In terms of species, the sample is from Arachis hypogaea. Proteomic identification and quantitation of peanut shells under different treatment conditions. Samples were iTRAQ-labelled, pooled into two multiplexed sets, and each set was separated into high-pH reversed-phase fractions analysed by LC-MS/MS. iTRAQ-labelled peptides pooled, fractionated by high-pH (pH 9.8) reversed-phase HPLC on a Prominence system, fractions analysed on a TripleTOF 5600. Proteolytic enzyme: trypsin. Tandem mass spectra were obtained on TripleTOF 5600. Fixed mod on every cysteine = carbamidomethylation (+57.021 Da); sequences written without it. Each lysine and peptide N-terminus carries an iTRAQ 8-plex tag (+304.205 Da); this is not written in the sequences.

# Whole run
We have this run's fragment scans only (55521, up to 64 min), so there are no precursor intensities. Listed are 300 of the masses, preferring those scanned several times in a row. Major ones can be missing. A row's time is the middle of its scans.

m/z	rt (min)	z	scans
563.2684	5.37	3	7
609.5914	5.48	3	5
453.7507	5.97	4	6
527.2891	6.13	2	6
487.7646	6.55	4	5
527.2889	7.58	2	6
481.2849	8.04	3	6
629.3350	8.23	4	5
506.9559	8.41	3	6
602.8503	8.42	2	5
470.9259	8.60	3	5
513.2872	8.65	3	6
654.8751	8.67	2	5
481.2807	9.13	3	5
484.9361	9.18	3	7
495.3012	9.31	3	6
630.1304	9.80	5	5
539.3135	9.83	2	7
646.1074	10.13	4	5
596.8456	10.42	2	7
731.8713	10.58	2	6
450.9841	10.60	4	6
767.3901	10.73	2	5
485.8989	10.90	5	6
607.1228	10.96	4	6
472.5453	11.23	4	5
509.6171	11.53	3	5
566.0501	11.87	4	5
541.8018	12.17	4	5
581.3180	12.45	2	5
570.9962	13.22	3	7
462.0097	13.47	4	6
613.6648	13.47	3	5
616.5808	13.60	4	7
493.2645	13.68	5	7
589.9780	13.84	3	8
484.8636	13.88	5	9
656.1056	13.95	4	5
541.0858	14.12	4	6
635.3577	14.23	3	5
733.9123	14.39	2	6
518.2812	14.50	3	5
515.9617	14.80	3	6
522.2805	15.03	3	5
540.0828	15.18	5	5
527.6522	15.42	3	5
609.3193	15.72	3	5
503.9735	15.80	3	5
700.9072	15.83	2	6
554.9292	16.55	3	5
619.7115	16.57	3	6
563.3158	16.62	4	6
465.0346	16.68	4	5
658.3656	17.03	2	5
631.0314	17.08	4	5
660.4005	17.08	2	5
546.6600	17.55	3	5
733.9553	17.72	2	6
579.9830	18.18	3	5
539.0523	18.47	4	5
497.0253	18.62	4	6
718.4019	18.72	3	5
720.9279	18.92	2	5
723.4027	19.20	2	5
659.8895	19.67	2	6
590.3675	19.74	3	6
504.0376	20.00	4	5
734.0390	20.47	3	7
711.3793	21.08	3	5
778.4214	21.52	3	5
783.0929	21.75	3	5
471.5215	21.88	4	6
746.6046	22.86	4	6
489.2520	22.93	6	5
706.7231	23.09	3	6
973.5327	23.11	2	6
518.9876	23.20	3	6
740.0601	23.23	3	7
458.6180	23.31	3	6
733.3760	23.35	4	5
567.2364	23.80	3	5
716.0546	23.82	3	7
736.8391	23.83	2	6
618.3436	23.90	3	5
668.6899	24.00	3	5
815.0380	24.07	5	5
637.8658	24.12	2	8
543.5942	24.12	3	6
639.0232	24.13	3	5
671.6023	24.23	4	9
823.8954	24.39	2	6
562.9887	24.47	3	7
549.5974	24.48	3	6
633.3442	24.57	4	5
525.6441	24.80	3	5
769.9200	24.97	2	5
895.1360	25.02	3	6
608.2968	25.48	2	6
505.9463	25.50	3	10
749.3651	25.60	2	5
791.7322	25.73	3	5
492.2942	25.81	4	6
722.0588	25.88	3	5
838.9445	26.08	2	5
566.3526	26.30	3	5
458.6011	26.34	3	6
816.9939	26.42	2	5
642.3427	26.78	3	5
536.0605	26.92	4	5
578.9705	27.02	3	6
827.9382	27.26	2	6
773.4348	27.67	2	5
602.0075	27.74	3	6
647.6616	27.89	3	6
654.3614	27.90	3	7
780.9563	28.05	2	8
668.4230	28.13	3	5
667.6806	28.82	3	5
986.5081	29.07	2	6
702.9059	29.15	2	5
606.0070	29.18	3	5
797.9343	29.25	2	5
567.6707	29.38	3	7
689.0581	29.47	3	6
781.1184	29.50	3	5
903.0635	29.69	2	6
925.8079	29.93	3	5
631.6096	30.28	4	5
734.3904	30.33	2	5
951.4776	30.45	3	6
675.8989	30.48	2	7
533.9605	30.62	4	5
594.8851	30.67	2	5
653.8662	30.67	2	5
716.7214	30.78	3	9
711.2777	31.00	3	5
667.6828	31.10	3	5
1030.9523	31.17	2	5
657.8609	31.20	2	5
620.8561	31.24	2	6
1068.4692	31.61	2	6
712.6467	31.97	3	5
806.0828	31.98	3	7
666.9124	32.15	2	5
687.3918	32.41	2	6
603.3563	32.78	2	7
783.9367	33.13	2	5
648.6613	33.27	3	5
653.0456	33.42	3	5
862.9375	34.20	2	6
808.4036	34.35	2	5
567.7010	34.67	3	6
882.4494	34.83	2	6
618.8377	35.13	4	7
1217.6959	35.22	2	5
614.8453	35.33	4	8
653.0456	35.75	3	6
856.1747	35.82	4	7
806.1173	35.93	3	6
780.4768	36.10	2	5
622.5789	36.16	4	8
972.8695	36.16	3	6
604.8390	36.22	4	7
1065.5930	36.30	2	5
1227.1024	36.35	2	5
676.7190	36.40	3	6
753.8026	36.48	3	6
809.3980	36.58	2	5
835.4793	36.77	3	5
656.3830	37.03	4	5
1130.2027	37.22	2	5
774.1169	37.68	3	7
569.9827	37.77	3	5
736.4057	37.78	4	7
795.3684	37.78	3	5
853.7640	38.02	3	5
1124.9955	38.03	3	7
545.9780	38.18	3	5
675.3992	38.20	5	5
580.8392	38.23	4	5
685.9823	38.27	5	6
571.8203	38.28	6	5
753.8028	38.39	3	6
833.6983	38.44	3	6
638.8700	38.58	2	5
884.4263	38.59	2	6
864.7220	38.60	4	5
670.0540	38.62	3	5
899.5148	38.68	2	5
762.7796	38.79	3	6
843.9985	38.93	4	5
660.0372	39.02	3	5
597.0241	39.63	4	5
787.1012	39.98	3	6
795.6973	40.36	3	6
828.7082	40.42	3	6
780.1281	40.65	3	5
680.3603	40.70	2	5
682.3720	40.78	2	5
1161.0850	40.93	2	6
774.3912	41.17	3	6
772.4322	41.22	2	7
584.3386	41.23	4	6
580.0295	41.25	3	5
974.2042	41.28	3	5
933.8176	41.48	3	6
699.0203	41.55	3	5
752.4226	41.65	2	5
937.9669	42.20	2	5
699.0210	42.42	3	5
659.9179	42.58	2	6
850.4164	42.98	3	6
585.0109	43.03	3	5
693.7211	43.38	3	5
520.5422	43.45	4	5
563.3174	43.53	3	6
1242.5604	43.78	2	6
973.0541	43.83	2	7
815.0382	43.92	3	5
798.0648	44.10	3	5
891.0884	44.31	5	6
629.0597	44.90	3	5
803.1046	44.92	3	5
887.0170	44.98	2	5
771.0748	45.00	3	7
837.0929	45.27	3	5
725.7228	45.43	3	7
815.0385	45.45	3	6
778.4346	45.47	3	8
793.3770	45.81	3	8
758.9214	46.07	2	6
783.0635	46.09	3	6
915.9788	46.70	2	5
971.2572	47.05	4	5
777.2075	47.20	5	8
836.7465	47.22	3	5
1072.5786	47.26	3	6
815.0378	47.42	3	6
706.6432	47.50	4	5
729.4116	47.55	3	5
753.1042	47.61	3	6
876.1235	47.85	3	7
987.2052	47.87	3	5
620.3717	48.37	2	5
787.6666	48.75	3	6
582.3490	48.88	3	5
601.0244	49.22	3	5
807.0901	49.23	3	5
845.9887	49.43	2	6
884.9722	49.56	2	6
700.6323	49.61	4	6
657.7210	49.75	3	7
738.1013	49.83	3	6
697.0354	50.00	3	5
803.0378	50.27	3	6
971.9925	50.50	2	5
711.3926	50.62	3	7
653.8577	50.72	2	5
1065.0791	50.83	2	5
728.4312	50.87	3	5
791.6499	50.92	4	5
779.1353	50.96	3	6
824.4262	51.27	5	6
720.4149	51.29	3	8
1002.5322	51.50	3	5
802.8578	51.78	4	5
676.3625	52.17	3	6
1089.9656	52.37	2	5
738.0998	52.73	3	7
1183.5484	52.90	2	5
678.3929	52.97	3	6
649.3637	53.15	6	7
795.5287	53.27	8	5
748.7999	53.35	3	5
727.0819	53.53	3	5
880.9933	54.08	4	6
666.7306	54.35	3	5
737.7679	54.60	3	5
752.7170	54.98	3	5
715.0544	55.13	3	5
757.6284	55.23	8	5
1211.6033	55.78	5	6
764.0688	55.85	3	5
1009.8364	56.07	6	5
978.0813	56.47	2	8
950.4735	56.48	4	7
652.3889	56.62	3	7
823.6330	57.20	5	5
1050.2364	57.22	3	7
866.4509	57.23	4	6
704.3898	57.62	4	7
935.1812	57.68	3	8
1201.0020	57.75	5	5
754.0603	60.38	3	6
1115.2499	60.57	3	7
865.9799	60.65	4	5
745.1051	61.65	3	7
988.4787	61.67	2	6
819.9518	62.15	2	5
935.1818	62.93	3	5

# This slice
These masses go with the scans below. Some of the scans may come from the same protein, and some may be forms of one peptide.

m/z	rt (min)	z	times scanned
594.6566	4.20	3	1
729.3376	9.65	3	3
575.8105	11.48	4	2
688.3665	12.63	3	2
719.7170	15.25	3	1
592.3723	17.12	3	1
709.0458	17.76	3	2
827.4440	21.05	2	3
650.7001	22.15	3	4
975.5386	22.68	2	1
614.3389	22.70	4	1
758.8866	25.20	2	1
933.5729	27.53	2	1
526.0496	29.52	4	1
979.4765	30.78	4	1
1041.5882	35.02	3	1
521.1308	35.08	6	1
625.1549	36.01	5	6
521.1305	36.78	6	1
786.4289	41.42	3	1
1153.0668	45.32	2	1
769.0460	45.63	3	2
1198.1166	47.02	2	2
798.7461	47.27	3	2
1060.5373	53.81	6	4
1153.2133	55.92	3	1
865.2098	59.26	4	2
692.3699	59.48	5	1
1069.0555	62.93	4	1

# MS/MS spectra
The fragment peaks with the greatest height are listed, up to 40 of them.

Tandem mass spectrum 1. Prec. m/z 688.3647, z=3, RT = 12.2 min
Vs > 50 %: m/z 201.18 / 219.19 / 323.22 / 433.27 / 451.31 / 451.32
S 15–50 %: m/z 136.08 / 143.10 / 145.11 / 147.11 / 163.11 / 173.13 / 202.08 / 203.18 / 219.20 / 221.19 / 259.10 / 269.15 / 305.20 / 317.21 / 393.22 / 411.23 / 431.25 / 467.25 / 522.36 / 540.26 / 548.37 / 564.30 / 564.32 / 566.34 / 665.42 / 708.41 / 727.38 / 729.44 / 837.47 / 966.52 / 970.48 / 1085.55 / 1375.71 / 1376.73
Peak labels: y1 +K at 451.32; y2 +D at 566.34; y3 +V at 665.42; b1 +Q at 433.27; b2 +M at 564.30; b3 +Y at 727.38; b5 +QD at 970.48; Imm-Y at 136.08
Match: QMYQDNINSVDK - very high

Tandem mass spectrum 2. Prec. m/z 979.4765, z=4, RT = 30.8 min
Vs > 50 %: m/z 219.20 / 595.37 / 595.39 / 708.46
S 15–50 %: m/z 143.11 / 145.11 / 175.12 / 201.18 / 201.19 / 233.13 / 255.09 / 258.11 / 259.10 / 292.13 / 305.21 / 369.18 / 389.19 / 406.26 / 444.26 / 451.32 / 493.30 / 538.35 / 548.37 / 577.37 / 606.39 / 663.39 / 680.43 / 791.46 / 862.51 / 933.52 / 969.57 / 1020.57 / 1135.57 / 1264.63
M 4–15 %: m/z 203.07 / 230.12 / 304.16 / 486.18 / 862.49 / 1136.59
Peak labels: y1 +K at 451.32; y2 +S at 538.35; y3 +G at 595.37; y4 +L at 708.46; y7 +GGF at 969.57; b1 +T at 406.26; b2 +S at 493.30; b3 +I at 606.39; b4 +G at 663.39; b5 +Q at 791.46; b6 +A at 862.49; b7 +A at 933.52; b8 +S at 1020.57; b9 +D at 1135.57; b10 +E at 1264.63; y3-H2O at 577.37; intact tag at 305.21
Match: TSIGQAASDETQEQPYQNFETDSNGGFLGSK - very high

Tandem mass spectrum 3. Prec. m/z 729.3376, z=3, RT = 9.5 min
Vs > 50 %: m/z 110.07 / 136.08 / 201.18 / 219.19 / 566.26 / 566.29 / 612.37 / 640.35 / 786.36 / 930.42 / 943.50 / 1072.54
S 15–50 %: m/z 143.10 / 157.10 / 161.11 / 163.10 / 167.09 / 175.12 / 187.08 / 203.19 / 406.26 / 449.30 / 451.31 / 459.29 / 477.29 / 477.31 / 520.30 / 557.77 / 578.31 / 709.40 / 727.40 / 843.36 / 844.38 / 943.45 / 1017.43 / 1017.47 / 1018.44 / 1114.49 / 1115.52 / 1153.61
Peak labels: y6 at 566.26; y8 +GY at 786.36; y9 +G at 843.36; y10 +S at 930.42; y11 +S at 1017.43; y12 +P at 1114.49; b1 +T at 406.26; b2 +A at 477.29; b3 +Y at 640.35; b4 +S at 727.40; b6 +TD at 943.45; b2-H2O at 459.29; a2 at 449.30; a3 at 612.37; Imm-Y at 136.08
Match: TAYSTDEPSSGGYGGGYGR - very high

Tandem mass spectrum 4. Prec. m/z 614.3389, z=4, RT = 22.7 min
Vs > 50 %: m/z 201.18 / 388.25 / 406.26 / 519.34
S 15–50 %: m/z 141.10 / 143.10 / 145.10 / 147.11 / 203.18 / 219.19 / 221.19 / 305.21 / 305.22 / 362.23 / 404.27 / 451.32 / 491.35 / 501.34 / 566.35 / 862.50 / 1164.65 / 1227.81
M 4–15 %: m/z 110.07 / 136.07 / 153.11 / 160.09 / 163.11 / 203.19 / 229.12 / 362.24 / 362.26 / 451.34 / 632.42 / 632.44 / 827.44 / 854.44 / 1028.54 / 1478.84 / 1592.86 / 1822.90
Peak labels: y1 +K at 451.32; y2 +D at 566.35; y7 at 1164.65; y11 at 1592.86; y12²⁺ +D at 854.44; y13 +D at 1822.90; b1 +T at 406.26; b2 +L at 519.34; b3 +L at 632.42; b5 +DD at 862.50; b2-H2O at 501.34; a2 at 491.35
Match: TLLDDNSNLLREEADK - very high

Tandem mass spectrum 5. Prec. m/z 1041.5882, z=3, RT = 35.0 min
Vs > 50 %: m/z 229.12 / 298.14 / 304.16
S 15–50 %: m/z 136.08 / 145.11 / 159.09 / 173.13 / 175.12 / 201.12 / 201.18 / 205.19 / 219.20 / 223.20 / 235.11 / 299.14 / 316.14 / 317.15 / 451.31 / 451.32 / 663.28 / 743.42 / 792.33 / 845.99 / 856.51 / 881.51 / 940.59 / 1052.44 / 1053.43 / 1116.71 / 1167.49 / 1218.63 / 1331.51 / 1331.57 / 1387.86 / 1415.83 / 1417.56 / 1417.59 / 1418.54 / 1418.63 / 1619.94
Peak labels: y1 +K at 451.32; y3 +YE at 743.42; y4 +L at 856.51; b4 at 1116.71; b7 +LGE at 1415.83; b9 +FG at 1619.94; b10²⁺ +A at 845.99; b11²⁺ +A at 881.51; Imm-Y at 136.08
Match: KLEHLGEFGAAAAGAYALYEK with an M+1 precursor - high

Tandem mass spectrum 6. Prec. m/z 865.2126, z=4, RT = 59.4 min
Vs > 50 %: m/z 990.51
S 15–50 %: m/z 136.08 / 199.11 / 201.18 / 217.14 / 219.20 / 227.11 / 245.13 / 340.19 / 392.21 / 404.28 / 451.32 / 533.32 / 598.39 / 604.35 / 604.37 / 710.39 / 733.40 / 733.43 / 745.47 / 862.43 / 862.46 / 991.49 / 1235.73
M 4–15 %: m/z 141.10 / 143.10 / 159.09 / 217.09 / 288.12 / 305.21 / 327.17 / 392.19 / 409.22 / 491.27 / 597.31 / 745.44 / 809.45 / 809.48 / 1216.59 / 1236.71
Peak labels: y1 +K at 451.32; y2 +F at 598.39; y3 +F at 745.47; y7 at 1235.73; b1 +V at 404.28; b2 +E at 533.32; b3 +A at 604.35; b4 +E at 733.40; b5 +E at 862.43; b6 +Q at 990.51; b8 +PE at 1216.59; PF internal at 245.13; PEI internal at 340.19; Imm-Y at 136.08; intact tag at 305.21
Match: VEAEEQPEISEAYSVSAVPFFVFFK - high

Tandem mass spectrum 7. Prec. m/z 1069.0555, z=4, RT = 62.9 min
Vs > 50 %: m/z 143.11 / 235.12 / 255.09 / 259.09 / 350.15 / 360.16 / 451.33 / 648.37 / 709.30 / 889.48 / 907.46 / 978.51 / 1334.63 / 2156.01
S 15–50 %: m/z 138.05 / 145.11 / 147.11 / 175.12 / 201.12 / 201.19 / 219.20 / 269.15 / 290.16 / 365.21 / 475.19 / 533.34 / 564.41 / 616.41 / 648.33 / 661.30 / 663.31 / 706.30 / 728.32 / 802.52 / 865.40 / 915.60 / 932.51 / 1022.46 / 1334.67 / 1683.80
Peak labels: y2 +LK at 564.41; y4 +HT at 802.52; y5 +L at 915.60; b6 at 907.46; b7 +A at 978.51; b11 at 1334.63; b14 +PHD at 1683.80; b18 at 2156.01; DPFD internal at 475.19; PHDPFD internal at 709.30
Match: LDDTGTAPGSDPHDPFDLFADVDASALAELLHTLK - low

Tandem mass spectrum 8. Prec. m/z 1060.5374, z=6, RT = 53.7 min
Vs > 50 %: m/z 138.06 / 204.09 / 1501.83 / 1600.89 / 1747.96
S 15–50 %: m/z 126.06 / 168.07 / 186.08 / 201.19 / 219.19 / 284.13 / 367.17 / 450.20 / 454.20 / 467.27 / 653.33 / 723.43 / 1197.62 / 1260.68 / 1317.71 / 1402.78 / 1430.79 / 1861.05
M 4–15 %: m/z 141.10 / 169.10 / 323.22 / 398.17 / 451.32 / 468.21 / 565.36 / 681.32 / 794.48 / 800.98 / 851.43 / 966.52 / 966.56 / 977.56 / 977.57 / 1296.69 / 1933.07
Peak labels: no ion series assigned
Match: unassigned

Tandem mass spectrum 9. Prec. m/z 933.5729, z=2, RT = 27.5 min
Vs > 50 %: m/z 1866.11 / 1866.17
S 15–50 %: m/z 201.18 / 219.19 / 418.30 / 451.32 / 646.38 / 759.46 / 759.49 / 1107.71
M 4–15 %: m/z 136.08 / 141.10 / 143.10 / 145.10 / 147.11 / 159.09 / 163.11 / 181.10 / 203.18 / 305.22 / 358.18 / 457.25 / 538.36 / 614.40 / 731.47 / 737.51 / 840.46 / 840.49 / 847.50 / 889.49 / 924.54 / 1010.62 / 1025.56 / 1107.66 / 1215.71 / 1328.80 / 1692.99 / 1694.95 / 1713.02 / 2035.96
Peak labels: y1 +K at 451.32; y2 +S at 538.36; y6 at 1010.62; y7 +P at 1107.66; b1 +L at 418.30; b3 +NN at 646.38; b4 +L at 759.46; b8 at 1215.71; b9 +I at 1328.80; a4 at 731.47; PPY internal at 358.18; Imm-Y at 136.08
Match: LNNLPPYVISK - very high

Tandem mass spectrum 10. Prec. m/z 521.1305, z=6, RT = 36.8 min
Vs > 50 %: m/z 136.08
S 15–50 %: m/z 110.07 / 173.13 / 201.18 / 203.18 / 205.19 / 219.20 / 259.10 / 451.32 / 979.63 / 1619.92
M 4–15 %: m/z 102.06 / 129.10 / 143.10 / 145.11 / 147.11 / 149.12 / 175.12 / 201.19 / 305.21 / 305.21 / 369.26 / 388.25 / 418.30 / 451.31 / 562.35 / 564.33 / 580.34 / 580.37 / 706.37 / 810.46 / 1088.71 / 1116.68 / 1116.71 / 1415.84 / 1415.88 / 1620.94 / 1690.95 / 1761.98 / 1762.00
Peak labels: y1 +K at 451.32; y2 +E at 580.37; b1²⁺ +K at 369.26; b3 +LE at 979.63; b4 +H at 1116.71; b7 +LGE at 1415.84; b9 +FG at 1619.92; b9²⁺ at 810.46; b10 +A at 1690.95; b10³⁺ at 564.33; b11 +A at 1762.00; y2-H2O at 562.35; a4 at 1088.71; Imm-H at 110.07; Imm-Y at 136.08; intact tag at 305.21
Match: KLEHLGEFGAAAAGAYALYEK - high

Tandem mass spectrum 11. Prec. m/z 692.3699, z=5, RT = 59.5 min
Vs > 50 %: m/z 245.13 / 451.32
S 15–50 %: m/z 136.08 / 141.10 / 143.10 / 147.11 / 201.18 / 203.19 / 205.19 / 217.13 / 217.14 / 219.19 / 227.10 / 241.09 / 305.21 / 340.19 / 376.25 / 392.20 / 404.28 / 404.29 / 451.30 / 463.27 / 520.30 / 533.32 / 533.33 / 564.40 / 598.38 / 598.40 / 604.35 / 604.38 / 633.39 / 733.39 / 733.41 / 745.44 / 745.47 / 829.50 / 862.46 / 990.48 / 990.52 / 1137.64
Same neutral mass as scan 6, in a different charge state and at about the same time. Recurring here: scan 6's b1, b2, b3, b4, b6, y1 and y2.
Peak labels: y1 +K at 451.32; y2 +F at 598.38; y3 +F at 745.44; b1 +V at 404.28; b2 +E at 533.32; b3 +A at 604.35; b4 +E at 733.41; b6 +EQ at 990.52; PEI internal at 340.19; Imm-Y at 136.08; intact tag at 305.21
Match: VEAEEQPEISEAYSVSAVPFFVFFK - high

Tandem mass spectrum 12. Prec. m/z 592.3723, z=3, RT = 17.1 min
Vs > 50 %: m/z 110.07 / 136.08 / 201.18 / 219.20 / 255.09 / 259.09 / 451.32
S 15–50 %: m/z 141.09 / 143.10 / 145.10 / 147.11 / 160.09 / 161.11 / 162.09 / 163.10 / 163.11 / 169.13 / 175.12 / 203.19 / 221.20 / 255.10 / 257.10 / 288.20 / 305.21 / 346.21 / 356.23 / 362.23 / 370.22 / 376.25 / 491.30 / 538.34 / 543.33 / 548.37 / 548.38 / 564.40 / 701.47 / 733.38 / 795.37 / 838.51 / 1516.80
Peak labels: y1 +K at 451.32; y2 +P at 548.37; b2 +TH at 543.33; b4²⁺ +PV at 370.22; b5 +V at 838.51; Imm-H at 110.07; Imm-Y at 136.08
Match: THPVVIYLPK - very high

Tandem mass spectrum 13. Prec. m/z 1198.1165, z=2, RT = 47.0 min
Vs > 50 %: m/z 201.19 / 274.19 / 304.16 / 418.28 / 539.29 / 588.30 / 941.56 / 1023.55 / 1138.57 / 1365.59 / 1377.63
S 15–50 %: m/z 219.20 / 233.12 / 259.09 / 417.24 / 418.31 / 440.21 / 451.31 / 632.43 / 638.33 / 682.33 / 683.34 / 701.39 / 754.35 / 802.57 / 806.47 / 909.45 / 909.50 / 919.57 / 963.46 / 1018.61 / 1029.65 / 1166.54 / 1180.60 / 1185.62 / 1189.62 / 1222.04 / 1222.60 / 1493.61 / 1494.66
Peak labels: y2 +VR at 274.19; y12 at 1365.59; y13 +Q at 1493.61; b3 +ILT at 632.43; b7 at 1029.65
Match: ILTAVVQGMNSTEENNDVR with an M+1 precursor - low

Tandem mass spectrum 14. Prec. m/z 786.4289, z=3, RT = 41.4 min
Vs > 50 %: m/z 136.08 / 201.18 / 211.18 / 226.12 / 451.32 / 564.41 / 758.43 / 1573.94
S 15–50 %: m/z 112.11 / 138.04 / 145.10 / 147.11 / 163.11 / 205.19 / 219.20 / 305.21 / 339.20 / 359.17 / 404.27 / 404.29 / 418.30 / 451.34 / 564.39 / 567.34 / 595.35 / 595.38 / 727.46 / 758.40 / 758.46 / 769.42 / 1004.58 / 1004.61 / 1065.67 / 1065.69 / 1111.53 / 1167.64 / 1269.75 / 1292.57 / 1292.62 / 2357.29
Peak labels: y1 +K at 451.32; y2 +I at 564.41; y3 +Y at 727.46; y6 +PQL at 1065.67; b1 +V at 404.29; b2 +Y at 567.34; b4 +SN(+0.98) at 769.42; b8 at 1292.62; b7-H2O at 1111.53; precursor at 2357.29; PQL internal at 339.20; Imm-Y at 136.08; intact tag at 305.21
Match: VYSN(+0.98)WSSYPQLYIK - high

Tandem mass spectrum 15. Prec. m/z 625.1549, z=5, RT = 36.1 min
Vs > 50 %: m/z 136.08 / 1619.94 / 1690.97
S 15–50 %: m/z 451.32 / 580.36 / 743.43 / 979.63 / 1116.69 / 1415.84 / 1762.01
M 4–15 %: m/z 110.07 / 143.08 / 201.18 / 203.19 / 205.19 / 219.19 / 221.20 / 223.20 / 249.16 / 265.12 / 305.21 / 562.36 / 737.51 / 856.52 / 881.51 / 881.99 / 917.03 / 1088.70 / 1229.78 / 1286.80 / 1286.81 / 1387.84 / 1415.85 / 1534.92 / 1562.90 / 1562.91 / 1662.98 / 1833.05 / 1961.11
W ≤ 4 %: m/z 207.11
The same neutral mass as scan 10, at another charge. Recurring here: scan 10's b3, b4, b7, b9, b10, b11, y1 and y2.
Peak labels: y1 +K at 451.32; y2 +E at 580.36; y3 +Y at 743.43; b1 +K at 737.51; b3 +LE at 979.63; b4 +H at 1116.69; b5 +L at 1229.78; b6 +G at 1286.81; b7 +E at 1415.85; b8 +F at 1562.91; b9 +G at 1619.94; b10 +A at 1690.97; b11 +A at 1762.01; b11²⁺ at 881.51; b12 +A at 1833.05; b12²⁺ at 917.03; b14 +AG at 1961.11; y2-H2O at 562.36; a4 at 1088.70; a7 at 1387.84; a8 at 1534.92; a10 at 1662.98; AA internal at 143.08; Imm-H at 110.07; Imm-Y at 136.08; intact tag at 305.21
Match: KLEHLGEFGAAAAGAYALYEK - very high

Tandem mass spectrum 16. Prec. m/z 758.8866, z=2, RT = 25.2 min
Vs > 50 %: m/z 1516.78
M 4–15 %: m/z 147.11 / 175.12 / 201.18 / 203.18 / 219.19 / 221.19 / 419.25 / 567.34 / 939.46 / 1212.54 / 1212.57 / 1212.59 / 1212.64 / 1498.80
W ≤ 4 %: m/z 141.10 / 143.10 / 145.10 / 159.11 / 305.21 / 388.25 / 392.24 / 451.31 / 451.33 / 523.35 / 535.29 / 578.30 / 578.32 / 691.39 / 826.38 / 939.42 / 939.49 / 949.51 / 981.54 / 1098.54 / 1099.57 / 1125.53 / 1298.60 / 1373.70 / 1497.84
Peak labels: y1 +R at 175.12; y3 +MI at 419.25; y6 +YED at 826.38; y7 +L at 939.46; y9 +AD at 1125.53; b1 +S at 392.24; b3 +AD at 578.30; b4 +L at 691.39; b7 +YED at 1098.54; intact tag at 305.21
Match: SADLYEDMIR - very high

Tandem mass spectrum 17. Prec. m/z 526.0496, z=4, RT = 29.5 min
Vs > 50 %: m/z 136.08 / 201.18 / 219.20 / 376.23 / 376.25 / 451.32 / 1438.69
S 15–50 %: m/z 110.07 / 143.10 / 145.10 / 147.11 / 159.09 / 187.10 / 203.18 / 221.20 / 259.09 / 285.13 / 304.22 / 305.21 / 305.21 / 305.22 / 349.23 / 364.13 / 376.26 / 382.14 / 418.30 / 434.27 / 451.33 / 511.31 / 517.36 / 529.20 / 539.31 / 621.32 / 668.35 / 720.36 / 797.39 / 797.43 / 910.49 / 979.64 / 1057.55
Peak labels: y1 +K at 451.32; b1 +A at 376.25; b2 +Y at 539.31; b3 +E at 668.35; b4 +E at 797.39; b5 +I at 910.49; b6 +F at 1057.55; b9 +HED at 1438.69; a2 at 511.31; FHED internal at 529.20; Imm-H at 110.07; Imm-Y at 136.08; intact tag at 305.21
Match: AYEEIFHEDLVK - high

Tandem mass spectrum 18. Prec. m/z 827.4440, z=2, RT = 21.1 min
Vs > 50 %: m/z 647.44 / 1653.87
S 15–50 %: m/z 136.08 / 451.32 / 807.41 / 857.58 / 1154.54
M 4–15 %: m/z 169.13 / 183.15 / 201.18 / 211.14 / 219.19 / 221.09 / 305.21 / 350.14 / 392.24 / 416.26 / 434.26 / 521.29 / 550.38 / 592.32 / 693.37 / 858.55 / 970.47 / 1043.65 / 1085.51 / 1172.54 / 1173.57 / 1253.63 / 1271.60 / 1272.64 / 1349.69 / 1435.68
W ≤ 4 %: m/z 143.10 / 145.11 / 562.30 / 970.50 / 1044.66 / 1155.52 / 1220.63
Peak labels: y3 +QLR at 416.26; y10 at 1220.63; b1 +E at 434.26; b2 +Q at 562.30; precursor at 1653.87; intact tag at 305.21
Match: EQIEFTADQLR - high
Further peaks fit a co-eluting peptide: SEATNYDSVYGEPIPVK (3+), giving y1 at 451.32; b2 at 521.29; b3 at 592.32; y3 at 647.44; b4 at 693.37; b5 at 807.41; y5 at 857.58; b6 at 970.47; y7 at 1043.65; b7 at 1085.51; b8 at 1172.54; b9 at 1271.60

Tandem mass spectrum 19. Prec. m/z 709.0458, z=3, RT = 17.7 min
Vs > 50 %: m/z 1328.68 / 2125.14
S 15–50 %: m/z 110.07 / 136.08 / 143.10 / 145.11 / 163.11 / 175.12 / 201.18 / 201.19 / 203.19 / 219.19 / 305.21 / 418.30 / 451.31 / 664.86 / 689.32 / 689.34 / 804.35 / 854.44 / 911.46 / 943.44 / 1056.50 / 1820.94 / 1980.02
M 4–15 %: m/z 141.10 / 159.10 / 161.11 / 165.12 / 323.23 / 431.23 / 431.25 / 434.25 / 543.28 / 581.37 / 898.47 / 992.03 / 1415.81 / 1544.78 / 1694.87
Peak labels: y1 +R at 175.12; y3 +QQ at 431.23; y5 +EE at 689.32; y6 +D at 804.35; y11 at 1328.68; y13 +TD at 1544.78; y14²⁺ +Y at 854.44; b1 +L at 418.30; b2 +Y at 581.37; b12 at 1694.87; y7-NH3 at 943.44; y8-NH3 at 1056.50; Imm-Y at 136.08; intact tag at 305.21
Match: LYTDGVVLRDEEQQR - very high

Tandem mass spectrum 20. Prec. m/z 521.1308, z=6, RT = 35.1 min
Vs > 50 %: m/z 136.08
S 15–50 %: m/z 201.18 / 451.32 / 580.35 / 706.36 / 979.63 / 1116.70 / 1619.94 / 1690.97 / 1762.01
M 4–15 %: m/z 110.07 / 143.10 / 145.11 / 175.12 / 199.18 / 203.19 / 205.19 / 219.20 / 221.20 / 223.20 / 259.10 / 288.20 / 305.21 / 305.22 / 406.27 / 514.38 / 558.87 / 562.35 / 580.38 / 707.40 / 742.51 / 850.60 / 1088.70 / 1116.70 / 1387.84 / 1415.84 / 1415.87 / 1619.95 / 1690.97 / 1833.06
The same precursor as scan 10, but 2 min earlier. Shared peaks include that scan's b3, b4, b7, b9, b10, b11 and y1.
Peak labels: y1 +K at 451.32; y2 +E at 580.35; b2 +KL at 850.60; b3 +E at 979.63; b4 +H at 1116.70; b7 +LGE at 1415.84; b9 +FG at 1619.94; b10 +A at 1690.97; b11 +A at 1762.01; b12 +A at 1833.06; y2-H2O at 562.35; y11-H2O²⁺ at 707.40; a4 at 1088.70; a7 at 1387.84; Imm-H at 110.07; Imm-Y at 136.08
Match: KLEHLGEFGAAAAGAYALYEK - very high

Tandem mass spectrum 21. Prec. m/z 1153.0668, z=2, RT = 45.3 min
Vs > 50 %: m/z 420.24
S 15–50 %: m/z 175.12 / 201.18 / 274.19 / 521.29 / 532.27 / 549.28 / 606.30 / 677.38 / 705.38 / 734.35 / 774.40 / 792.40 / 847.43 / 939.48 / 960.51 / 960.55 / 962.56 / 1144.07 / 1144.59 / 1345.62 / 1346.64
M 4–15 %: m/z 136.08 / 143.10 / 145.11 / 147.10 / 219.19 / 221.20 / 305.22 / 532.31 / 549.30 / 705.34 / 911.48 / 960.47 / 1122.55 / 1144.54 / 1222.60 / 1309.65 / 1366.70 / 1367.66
Peak labels: y2 +VR at 274.19; y4 +EE at 532.27; y7 +LSD at 847.43; y8 +I at 960.51; y10 +FD at 1222.60; y11 +S at 1309.65; b1 +D at 420.24; b2 +E at 549.28; b3 +G at 606.30; b4 +V at 705.38; b5 +S at 792.40; b6 +F at 939.48; b10 at 1345.62; b5-H2O at 774.40; a2 at 521.29; a4 at 677.38; a6 at 911.48; precursor-H2O²⁺ at 1144.07; precursor-NH3²⁺ at 1144.54
Match: DEGVSFGSFDILSDEEVR - very high

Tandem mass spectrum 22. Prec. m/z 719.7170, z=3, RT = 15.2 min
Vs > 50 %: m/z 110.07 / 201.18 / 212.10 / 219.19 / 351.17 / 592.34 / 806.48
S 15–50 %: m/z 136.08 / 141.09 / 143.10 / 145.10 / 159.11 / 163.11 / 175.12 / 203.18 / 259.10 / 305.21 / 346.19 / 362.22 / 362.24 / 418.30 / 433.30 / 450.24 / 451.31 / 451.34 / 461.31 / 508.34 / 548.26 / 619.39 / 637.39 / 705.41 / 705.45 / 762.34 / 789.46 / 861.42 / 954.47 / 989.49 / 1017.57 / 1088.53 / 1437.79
Peak labels: y1 +K at 451.31; y2 +G at 508.34; y3 +E at 637.39; y6 +SDD at 954.47; b2 +GV at 461.31; b3 +M at 592.34; b4 +L at 705.41; b5 +T at 806.48; b7 +PN at 1017.57; a2 at 433.30; intact tag at 305.21
Match: GVMLTPNVSSDDEGK - very high

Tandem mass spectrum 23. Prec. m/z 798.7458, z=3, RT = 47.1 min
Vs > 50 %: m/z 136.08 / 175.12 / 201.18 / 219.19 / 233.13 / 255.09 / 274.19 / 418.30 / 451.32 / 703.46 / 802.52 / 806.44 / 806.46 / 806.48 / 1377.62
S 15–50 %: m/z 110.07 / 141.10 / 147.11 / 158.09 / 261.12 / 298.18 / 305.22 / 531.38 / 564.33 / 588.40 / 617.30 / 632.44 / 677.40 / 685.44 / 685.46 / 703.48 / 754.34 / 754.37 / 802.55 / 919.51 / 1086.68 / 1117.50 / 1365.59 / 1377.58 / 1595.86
Peak labels: y1 +R at 175.12; y2 +V at 274.19; y5 +NND at 617.30; y12 at 1365.59; b1 +I at 418.30; b2 +L at 531.38; b3 +T at 632.44; b4 +A at 703.46; b5 +V at 802.52; b8 +VQG at 1086.68; y1-NH3 at 158.09; b4-H2O at 685.46
Match: ILTAVVQGMNSTEENNDVR - very high

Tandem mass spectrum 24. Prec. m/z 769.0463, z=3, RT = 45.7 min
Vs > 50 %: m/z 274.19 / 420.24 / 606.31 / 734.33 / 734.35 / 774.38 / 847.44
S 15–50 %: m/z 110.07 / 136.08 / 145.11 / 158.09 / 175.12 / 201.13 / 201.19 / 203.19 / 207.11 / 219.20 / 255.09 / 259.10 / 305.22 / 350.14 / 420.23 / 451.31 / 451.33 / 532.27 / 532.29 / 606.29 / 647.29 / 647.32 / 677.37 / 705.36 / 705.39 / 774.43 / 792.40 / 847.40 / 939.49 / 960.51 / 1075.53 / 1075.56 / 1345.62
Same neutral mass as scan 21, in a different charge state and at about the same time. Recurring here: scan 21's b3, b4, b5, b6, b10, y2, y4 and y8.
Peak labels: y1 +R at 175.12; y2 +V at 274.19; y4 +EE at 532.27; y5 +D at 647.29; y6 +S at 734.33; y8 +IL at 960.51; y9 +D at 1075.53; b1 +D at 420.24; b3 +EG at 606.31; b4 +V at 705.36; b5 +S at 792.40; b6 +F at 939.49; b10 at 1345.62; y1-NH3 at 158.09; b5-H2O at 774.38
Match: DEGVSFGSFDILSDEEVR - very high

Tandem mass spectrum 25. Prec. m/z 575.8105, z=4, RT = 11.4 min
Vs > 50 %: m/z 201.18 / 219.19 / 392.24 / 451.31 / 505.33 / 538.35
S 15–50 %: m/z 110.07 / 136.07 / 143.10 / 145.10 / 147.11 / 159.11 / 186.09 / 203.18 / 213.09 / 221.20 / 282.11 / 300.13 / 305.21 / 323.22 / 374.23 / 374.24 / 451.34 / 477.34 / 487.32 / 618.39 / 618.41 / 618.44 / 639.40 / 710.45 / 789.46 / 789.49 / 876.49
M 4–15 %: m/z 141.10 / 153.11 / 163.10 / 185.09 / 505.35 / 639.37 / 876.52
Peak labels: y1 +K at 451.31; y2 +S at 538.35; y3 +T at 639.40; y4 +A at 710.45; b1 +S at 392.24; b2 +L at 505.33; b3 +L at 618.41; b5 +GN at 789.49; b6 +S at 876.52; b2-H2O at 487.32; a2 at 477.34; SP internal at 185.09; GQ internal at 186.09; PD internal at 213.09; intact tag at 305.21
Match: SLLGNSPDSTEGQATSK - very high

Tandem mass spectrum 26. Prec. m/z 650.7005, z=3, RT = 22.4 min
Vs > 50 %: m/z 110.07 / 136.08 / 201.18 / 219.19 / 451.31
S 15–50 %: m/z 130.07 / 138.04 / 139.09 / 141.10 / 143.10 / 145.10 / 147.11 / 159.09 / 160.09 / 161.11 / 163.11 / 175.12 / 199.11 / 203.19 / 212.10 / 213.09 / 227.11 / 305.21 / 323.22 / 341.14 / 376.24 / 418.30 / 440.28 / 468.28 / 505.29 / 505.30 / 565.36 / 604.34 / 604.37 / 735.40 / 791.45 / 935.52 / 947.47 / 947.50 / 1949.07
Peak labels: y1 +K at 451.31; y2 +N at 565.36; y4 +PE at 791.45; b1 +A at 376.24; b2 +E at 505.30; b3 +V at 604.37; b4 +M at 735.40; b6 +PD at 947.47; intact tag at 305.21
Match: AEVMPDVLPENK - very high

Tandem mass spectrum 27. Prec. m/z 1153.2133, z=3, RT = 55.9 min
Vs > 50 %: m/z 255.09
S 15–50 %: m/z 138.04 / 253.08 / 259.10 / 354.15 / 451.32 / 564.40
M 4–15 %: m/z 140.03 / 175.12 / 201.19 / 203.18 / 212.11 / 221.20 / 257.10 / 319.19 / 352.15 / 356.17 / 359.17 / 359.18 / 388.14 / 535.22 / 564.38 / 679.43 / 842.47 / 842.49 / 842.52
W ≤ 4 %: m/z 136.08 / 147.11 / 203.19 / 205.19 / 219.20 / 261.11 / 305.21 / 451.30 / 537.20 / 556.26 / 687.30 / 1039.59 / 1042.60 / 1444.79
Peak labels: no ion series assigned
Match: no peptide assigned

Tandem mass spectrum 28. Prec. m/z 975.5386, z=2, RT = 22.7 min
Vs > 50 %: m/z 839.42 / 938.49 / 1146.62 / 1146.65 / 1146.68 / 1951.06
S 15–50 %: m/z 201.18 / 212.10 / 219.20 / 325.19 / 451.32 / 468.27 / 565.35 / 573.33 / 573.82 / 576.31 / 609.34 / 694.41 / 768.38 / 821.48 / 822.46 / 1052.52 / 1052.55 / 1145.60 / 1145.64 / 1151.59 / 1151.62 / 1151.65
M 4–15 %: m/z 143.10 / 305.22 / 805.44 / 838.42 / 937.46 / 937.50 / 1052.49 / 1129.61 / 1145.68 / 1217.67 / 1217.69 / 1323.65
Peak labels: y1 +K at 451.32; y2 +N at 565.35; y3 +E at 694.41
Match: AEVMPDVLPENK - low; or WPWTSHRENK with an M+1 precursor - very low

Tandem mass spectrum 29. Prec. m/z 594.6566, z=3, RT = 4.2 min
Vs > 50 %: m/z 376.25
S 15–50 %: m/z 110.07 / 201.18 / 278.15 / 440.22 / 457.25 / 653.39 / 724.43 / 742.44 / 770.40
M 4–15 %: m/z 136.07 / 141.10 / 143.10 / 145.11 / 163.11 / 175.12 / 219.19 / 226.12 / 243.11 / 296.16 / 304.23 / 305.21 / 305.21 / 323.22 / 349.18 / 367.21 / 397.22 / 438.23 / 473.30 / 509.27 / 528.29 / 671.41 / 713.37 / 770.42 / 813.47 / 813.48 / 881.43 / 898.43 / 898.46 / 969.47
Peak labels: y1 +R at 175.12; y4 +PQG at 457.25; y5 +A at 528.29; y7 +GQ at 713.37; y8 +G at 770.40; y9 +Q at 898.46; y10 +A at 969.47; b1 +A at 376.25; b2 +P at 473.30; b4 +PT at 671.41; b5 +A at 742.44; b6 +A at 813.47; y4-NH3 at 440.22; y9-NH3 at 881.43; b4-H2O at 653.39; b5-H2O at 724.43; PQ internal at 226.12; QGG internal at 243.11; PPTAAA internal at 509.27; intact tag at 305.21
Match: APPTAAAQGGQAPQGR - very high

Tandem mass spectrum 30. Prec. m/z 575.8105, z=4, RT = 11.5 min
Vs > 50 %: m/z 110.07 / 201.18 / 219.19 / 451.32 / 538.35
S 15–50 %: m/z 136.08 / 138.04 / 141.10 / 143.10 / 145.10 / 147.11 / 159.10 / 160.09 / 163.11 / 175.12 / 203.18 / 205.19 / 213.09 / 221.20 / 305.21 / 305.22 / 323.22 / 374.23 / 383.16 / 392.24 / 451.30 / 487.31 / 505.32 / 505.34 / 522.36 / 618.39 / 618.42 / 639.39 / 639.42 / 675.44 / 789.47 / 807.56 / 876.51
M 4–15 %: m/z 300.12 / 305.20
The same precursor as scan 25 and at about the same time. The peaks in common include that scan's b3, b5, b6, y1, y2 and y3.
Peak labels: y1 +K at 451.32; y2 +S at 538.35; y3 +T at 639.39; b3 +SLL at 618.42; b4 +G at 675.44; b5 +N at 789.47; b6 +S at 876.51; b2-H2O at 487.31; intact tag at 305.21
Match: SLLGNSPDSTEGQATSK - high

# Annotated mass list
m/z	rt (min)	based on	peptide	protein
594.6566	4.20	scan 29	APPTAAAQGGQAPQGR	Cleft lip and palate transmembrane protein (A0A444XXJ6)
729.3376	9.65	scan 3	TAYSTDEPSSGGYGGGYGR	Abscisic stress-ripening protein (A0A444XUG3)
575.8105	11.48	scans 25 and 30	SLLGNSPDSTEGQATSK	Cleft lip and palate transmembrane protein (A0A444XXJ6)
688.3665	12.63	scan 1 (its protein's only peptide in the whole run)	QMYQDNINSVDK	GDSL esterase/lipase (A0A444X0E4) (rests on one peptide)
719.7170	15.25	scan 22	GVMLTPNVSSDDEGK	Agenet domain-containing protein (A0A444XJI9)
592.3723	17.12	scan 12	THPVVIYLPK	Cleft lip and palate transmembrane protein (A0A444XXJ6)
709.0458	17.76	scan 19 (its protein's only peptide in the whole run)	LYTDGVVLRDEEQQR	Lipoxygenase (A0A445DLT0) (rests on one peptide)
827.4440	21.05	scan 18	EQIEFTADQLR	Agenet domain-containing protein (A0A444XJI9)
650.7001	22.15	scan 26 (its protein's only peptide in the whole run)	AEVMPDVLPENK	C2H2-type domain-containing protein (A0A444ZS37) (rests on one peptide)
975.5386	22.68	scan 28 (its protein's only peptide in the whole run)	AEVMPDVLPENK (only a guess)	C2H2-type domain-containing protein (A0A444ZS37), if the peptide is right (rests on one peptide)
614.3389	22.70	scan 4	TLLDDNSNLLREEADK	Agenet domain-containing protein (A0A444XJI9)
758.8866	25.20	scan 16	SADLYEDMIR	TOG domain-containing protein (A0A445AG87)
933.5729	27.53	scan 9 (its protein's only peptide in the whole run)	LNNLPPYVISK	3-hydroxyisobutyryl-CoA hydrolase (A0A445BND1) (rests on one peptide)
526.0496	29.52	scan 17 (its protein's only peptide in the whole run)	AYEEIFHEDLVK	Annexin (A0A444XZ21) (rests on one peptide)
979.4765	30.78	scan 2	TSIGQAASDETQEQPYQNFETDSNGGFLGSK	TOG domain-containing protein (A0A445AG87)
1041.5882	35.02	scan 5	KLEHLGEFGAAAAGAYALYEK with an M+1 precursor	Abscisic stress-ripening protein (A0A444XUG3)
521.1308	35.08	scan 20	KLEHLGEFGAAAAGAYALYEK	Abscisic stress-ripening protein (A0A444XUG3)
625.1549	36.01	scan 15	KLEHLGEFGAAAAGAYALYEK	Abscisic stress-ripening protein (A0A444XUG3)
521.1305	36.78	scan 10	KLEHLGEFGAAAAGAYALYEK	Abscisic stress-ripening protein (A0A444XUG3)
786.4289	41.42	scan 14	VYSN(+0.98)WSSYPQLYIK	Thioredoxin domain-containing protein (A0A444ZWJ4)
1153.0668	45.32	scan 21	DEGVSFGSFDILSDEEVR	Thioredoxin domain-containing protein (A0A444ZWJ4)
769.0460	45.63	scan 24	DEGVSFGSFDILSDEEVR	Thioredoxin domain-containing protein (A0A444ZWJ4)
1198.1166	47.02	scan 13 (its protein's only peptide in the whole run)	ILTAVVQGMNSTEENNDVR with an M+1 precursor (uncertain)	Importin N-terminal domain-containing protein (A0A444ZZX6), if the peptide is right (rests on one peptide)
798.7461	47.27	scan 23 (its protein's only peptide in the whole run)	ILTAVVQGMNSTEENNDVR	Importin N-terminal domain-containing protein (A0A444ZZX6) (rests on one peptide)
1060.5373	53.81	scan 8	no label	-
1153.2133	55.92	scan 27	no label	-
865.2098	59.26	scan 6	VEAEEQPEISEAYSVSAVPFFVFFK	Thioredoxin domain-containing protein (A0A444ZWJ4)
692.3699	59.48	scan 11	VEAEEQPEISEAYSVSAVPFFVFFK	Thioredoxin domain-containing protein (A0A444ZWJ4)
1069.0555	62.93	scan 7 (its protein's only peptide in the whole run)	LDDTGTAPGSDPHDPFDLFADVDASALAELLHTLK (uncertain)	CAF17 C-terminal domain-containing protein (A0A444Z8X5), if the peptide is right (rests on one peptide)

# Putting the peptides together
- Scans 2 and 16: 2 peptides of TOG domain-containing protein (Ahy_B02g059124, A0A445AG87). These scans cover residues 454-463 and 1103-1133 of its 1451 residues.
- Scans 3, 5, 10, 15 and 20: 2 peptides of Abscisic stress-ripening protein (Ahy_B09g099345, A0A444XUG3). These scans cover residues 105-123 and 145-165 of its 223 residues.
- Scans 4, 18 and 22: 3 peptides of Agenet domain-containing protein (Ahy_B09g096273, A0A444XJI9). These scans cover residues 141-151, 208-222 and 280-295 of its 381 residues.
- Scans 6, 11, 14, 21 and 24: 3 peptides of Thioredoxin domain-containing protein (Ahy_B03g063225, A0A444ZWJ4). These scans cover residues 59-83, 346-359 and 431-448 of its 491 residues.
- Scans 12, 25, 29 and 30: 3 peptides of Cleft lip and palate transmembrane protein (Ahy_B08g089096, A0A444XXJ6). These scans cover residues 2-17, 153-162 and 170-186 of its 587 residues.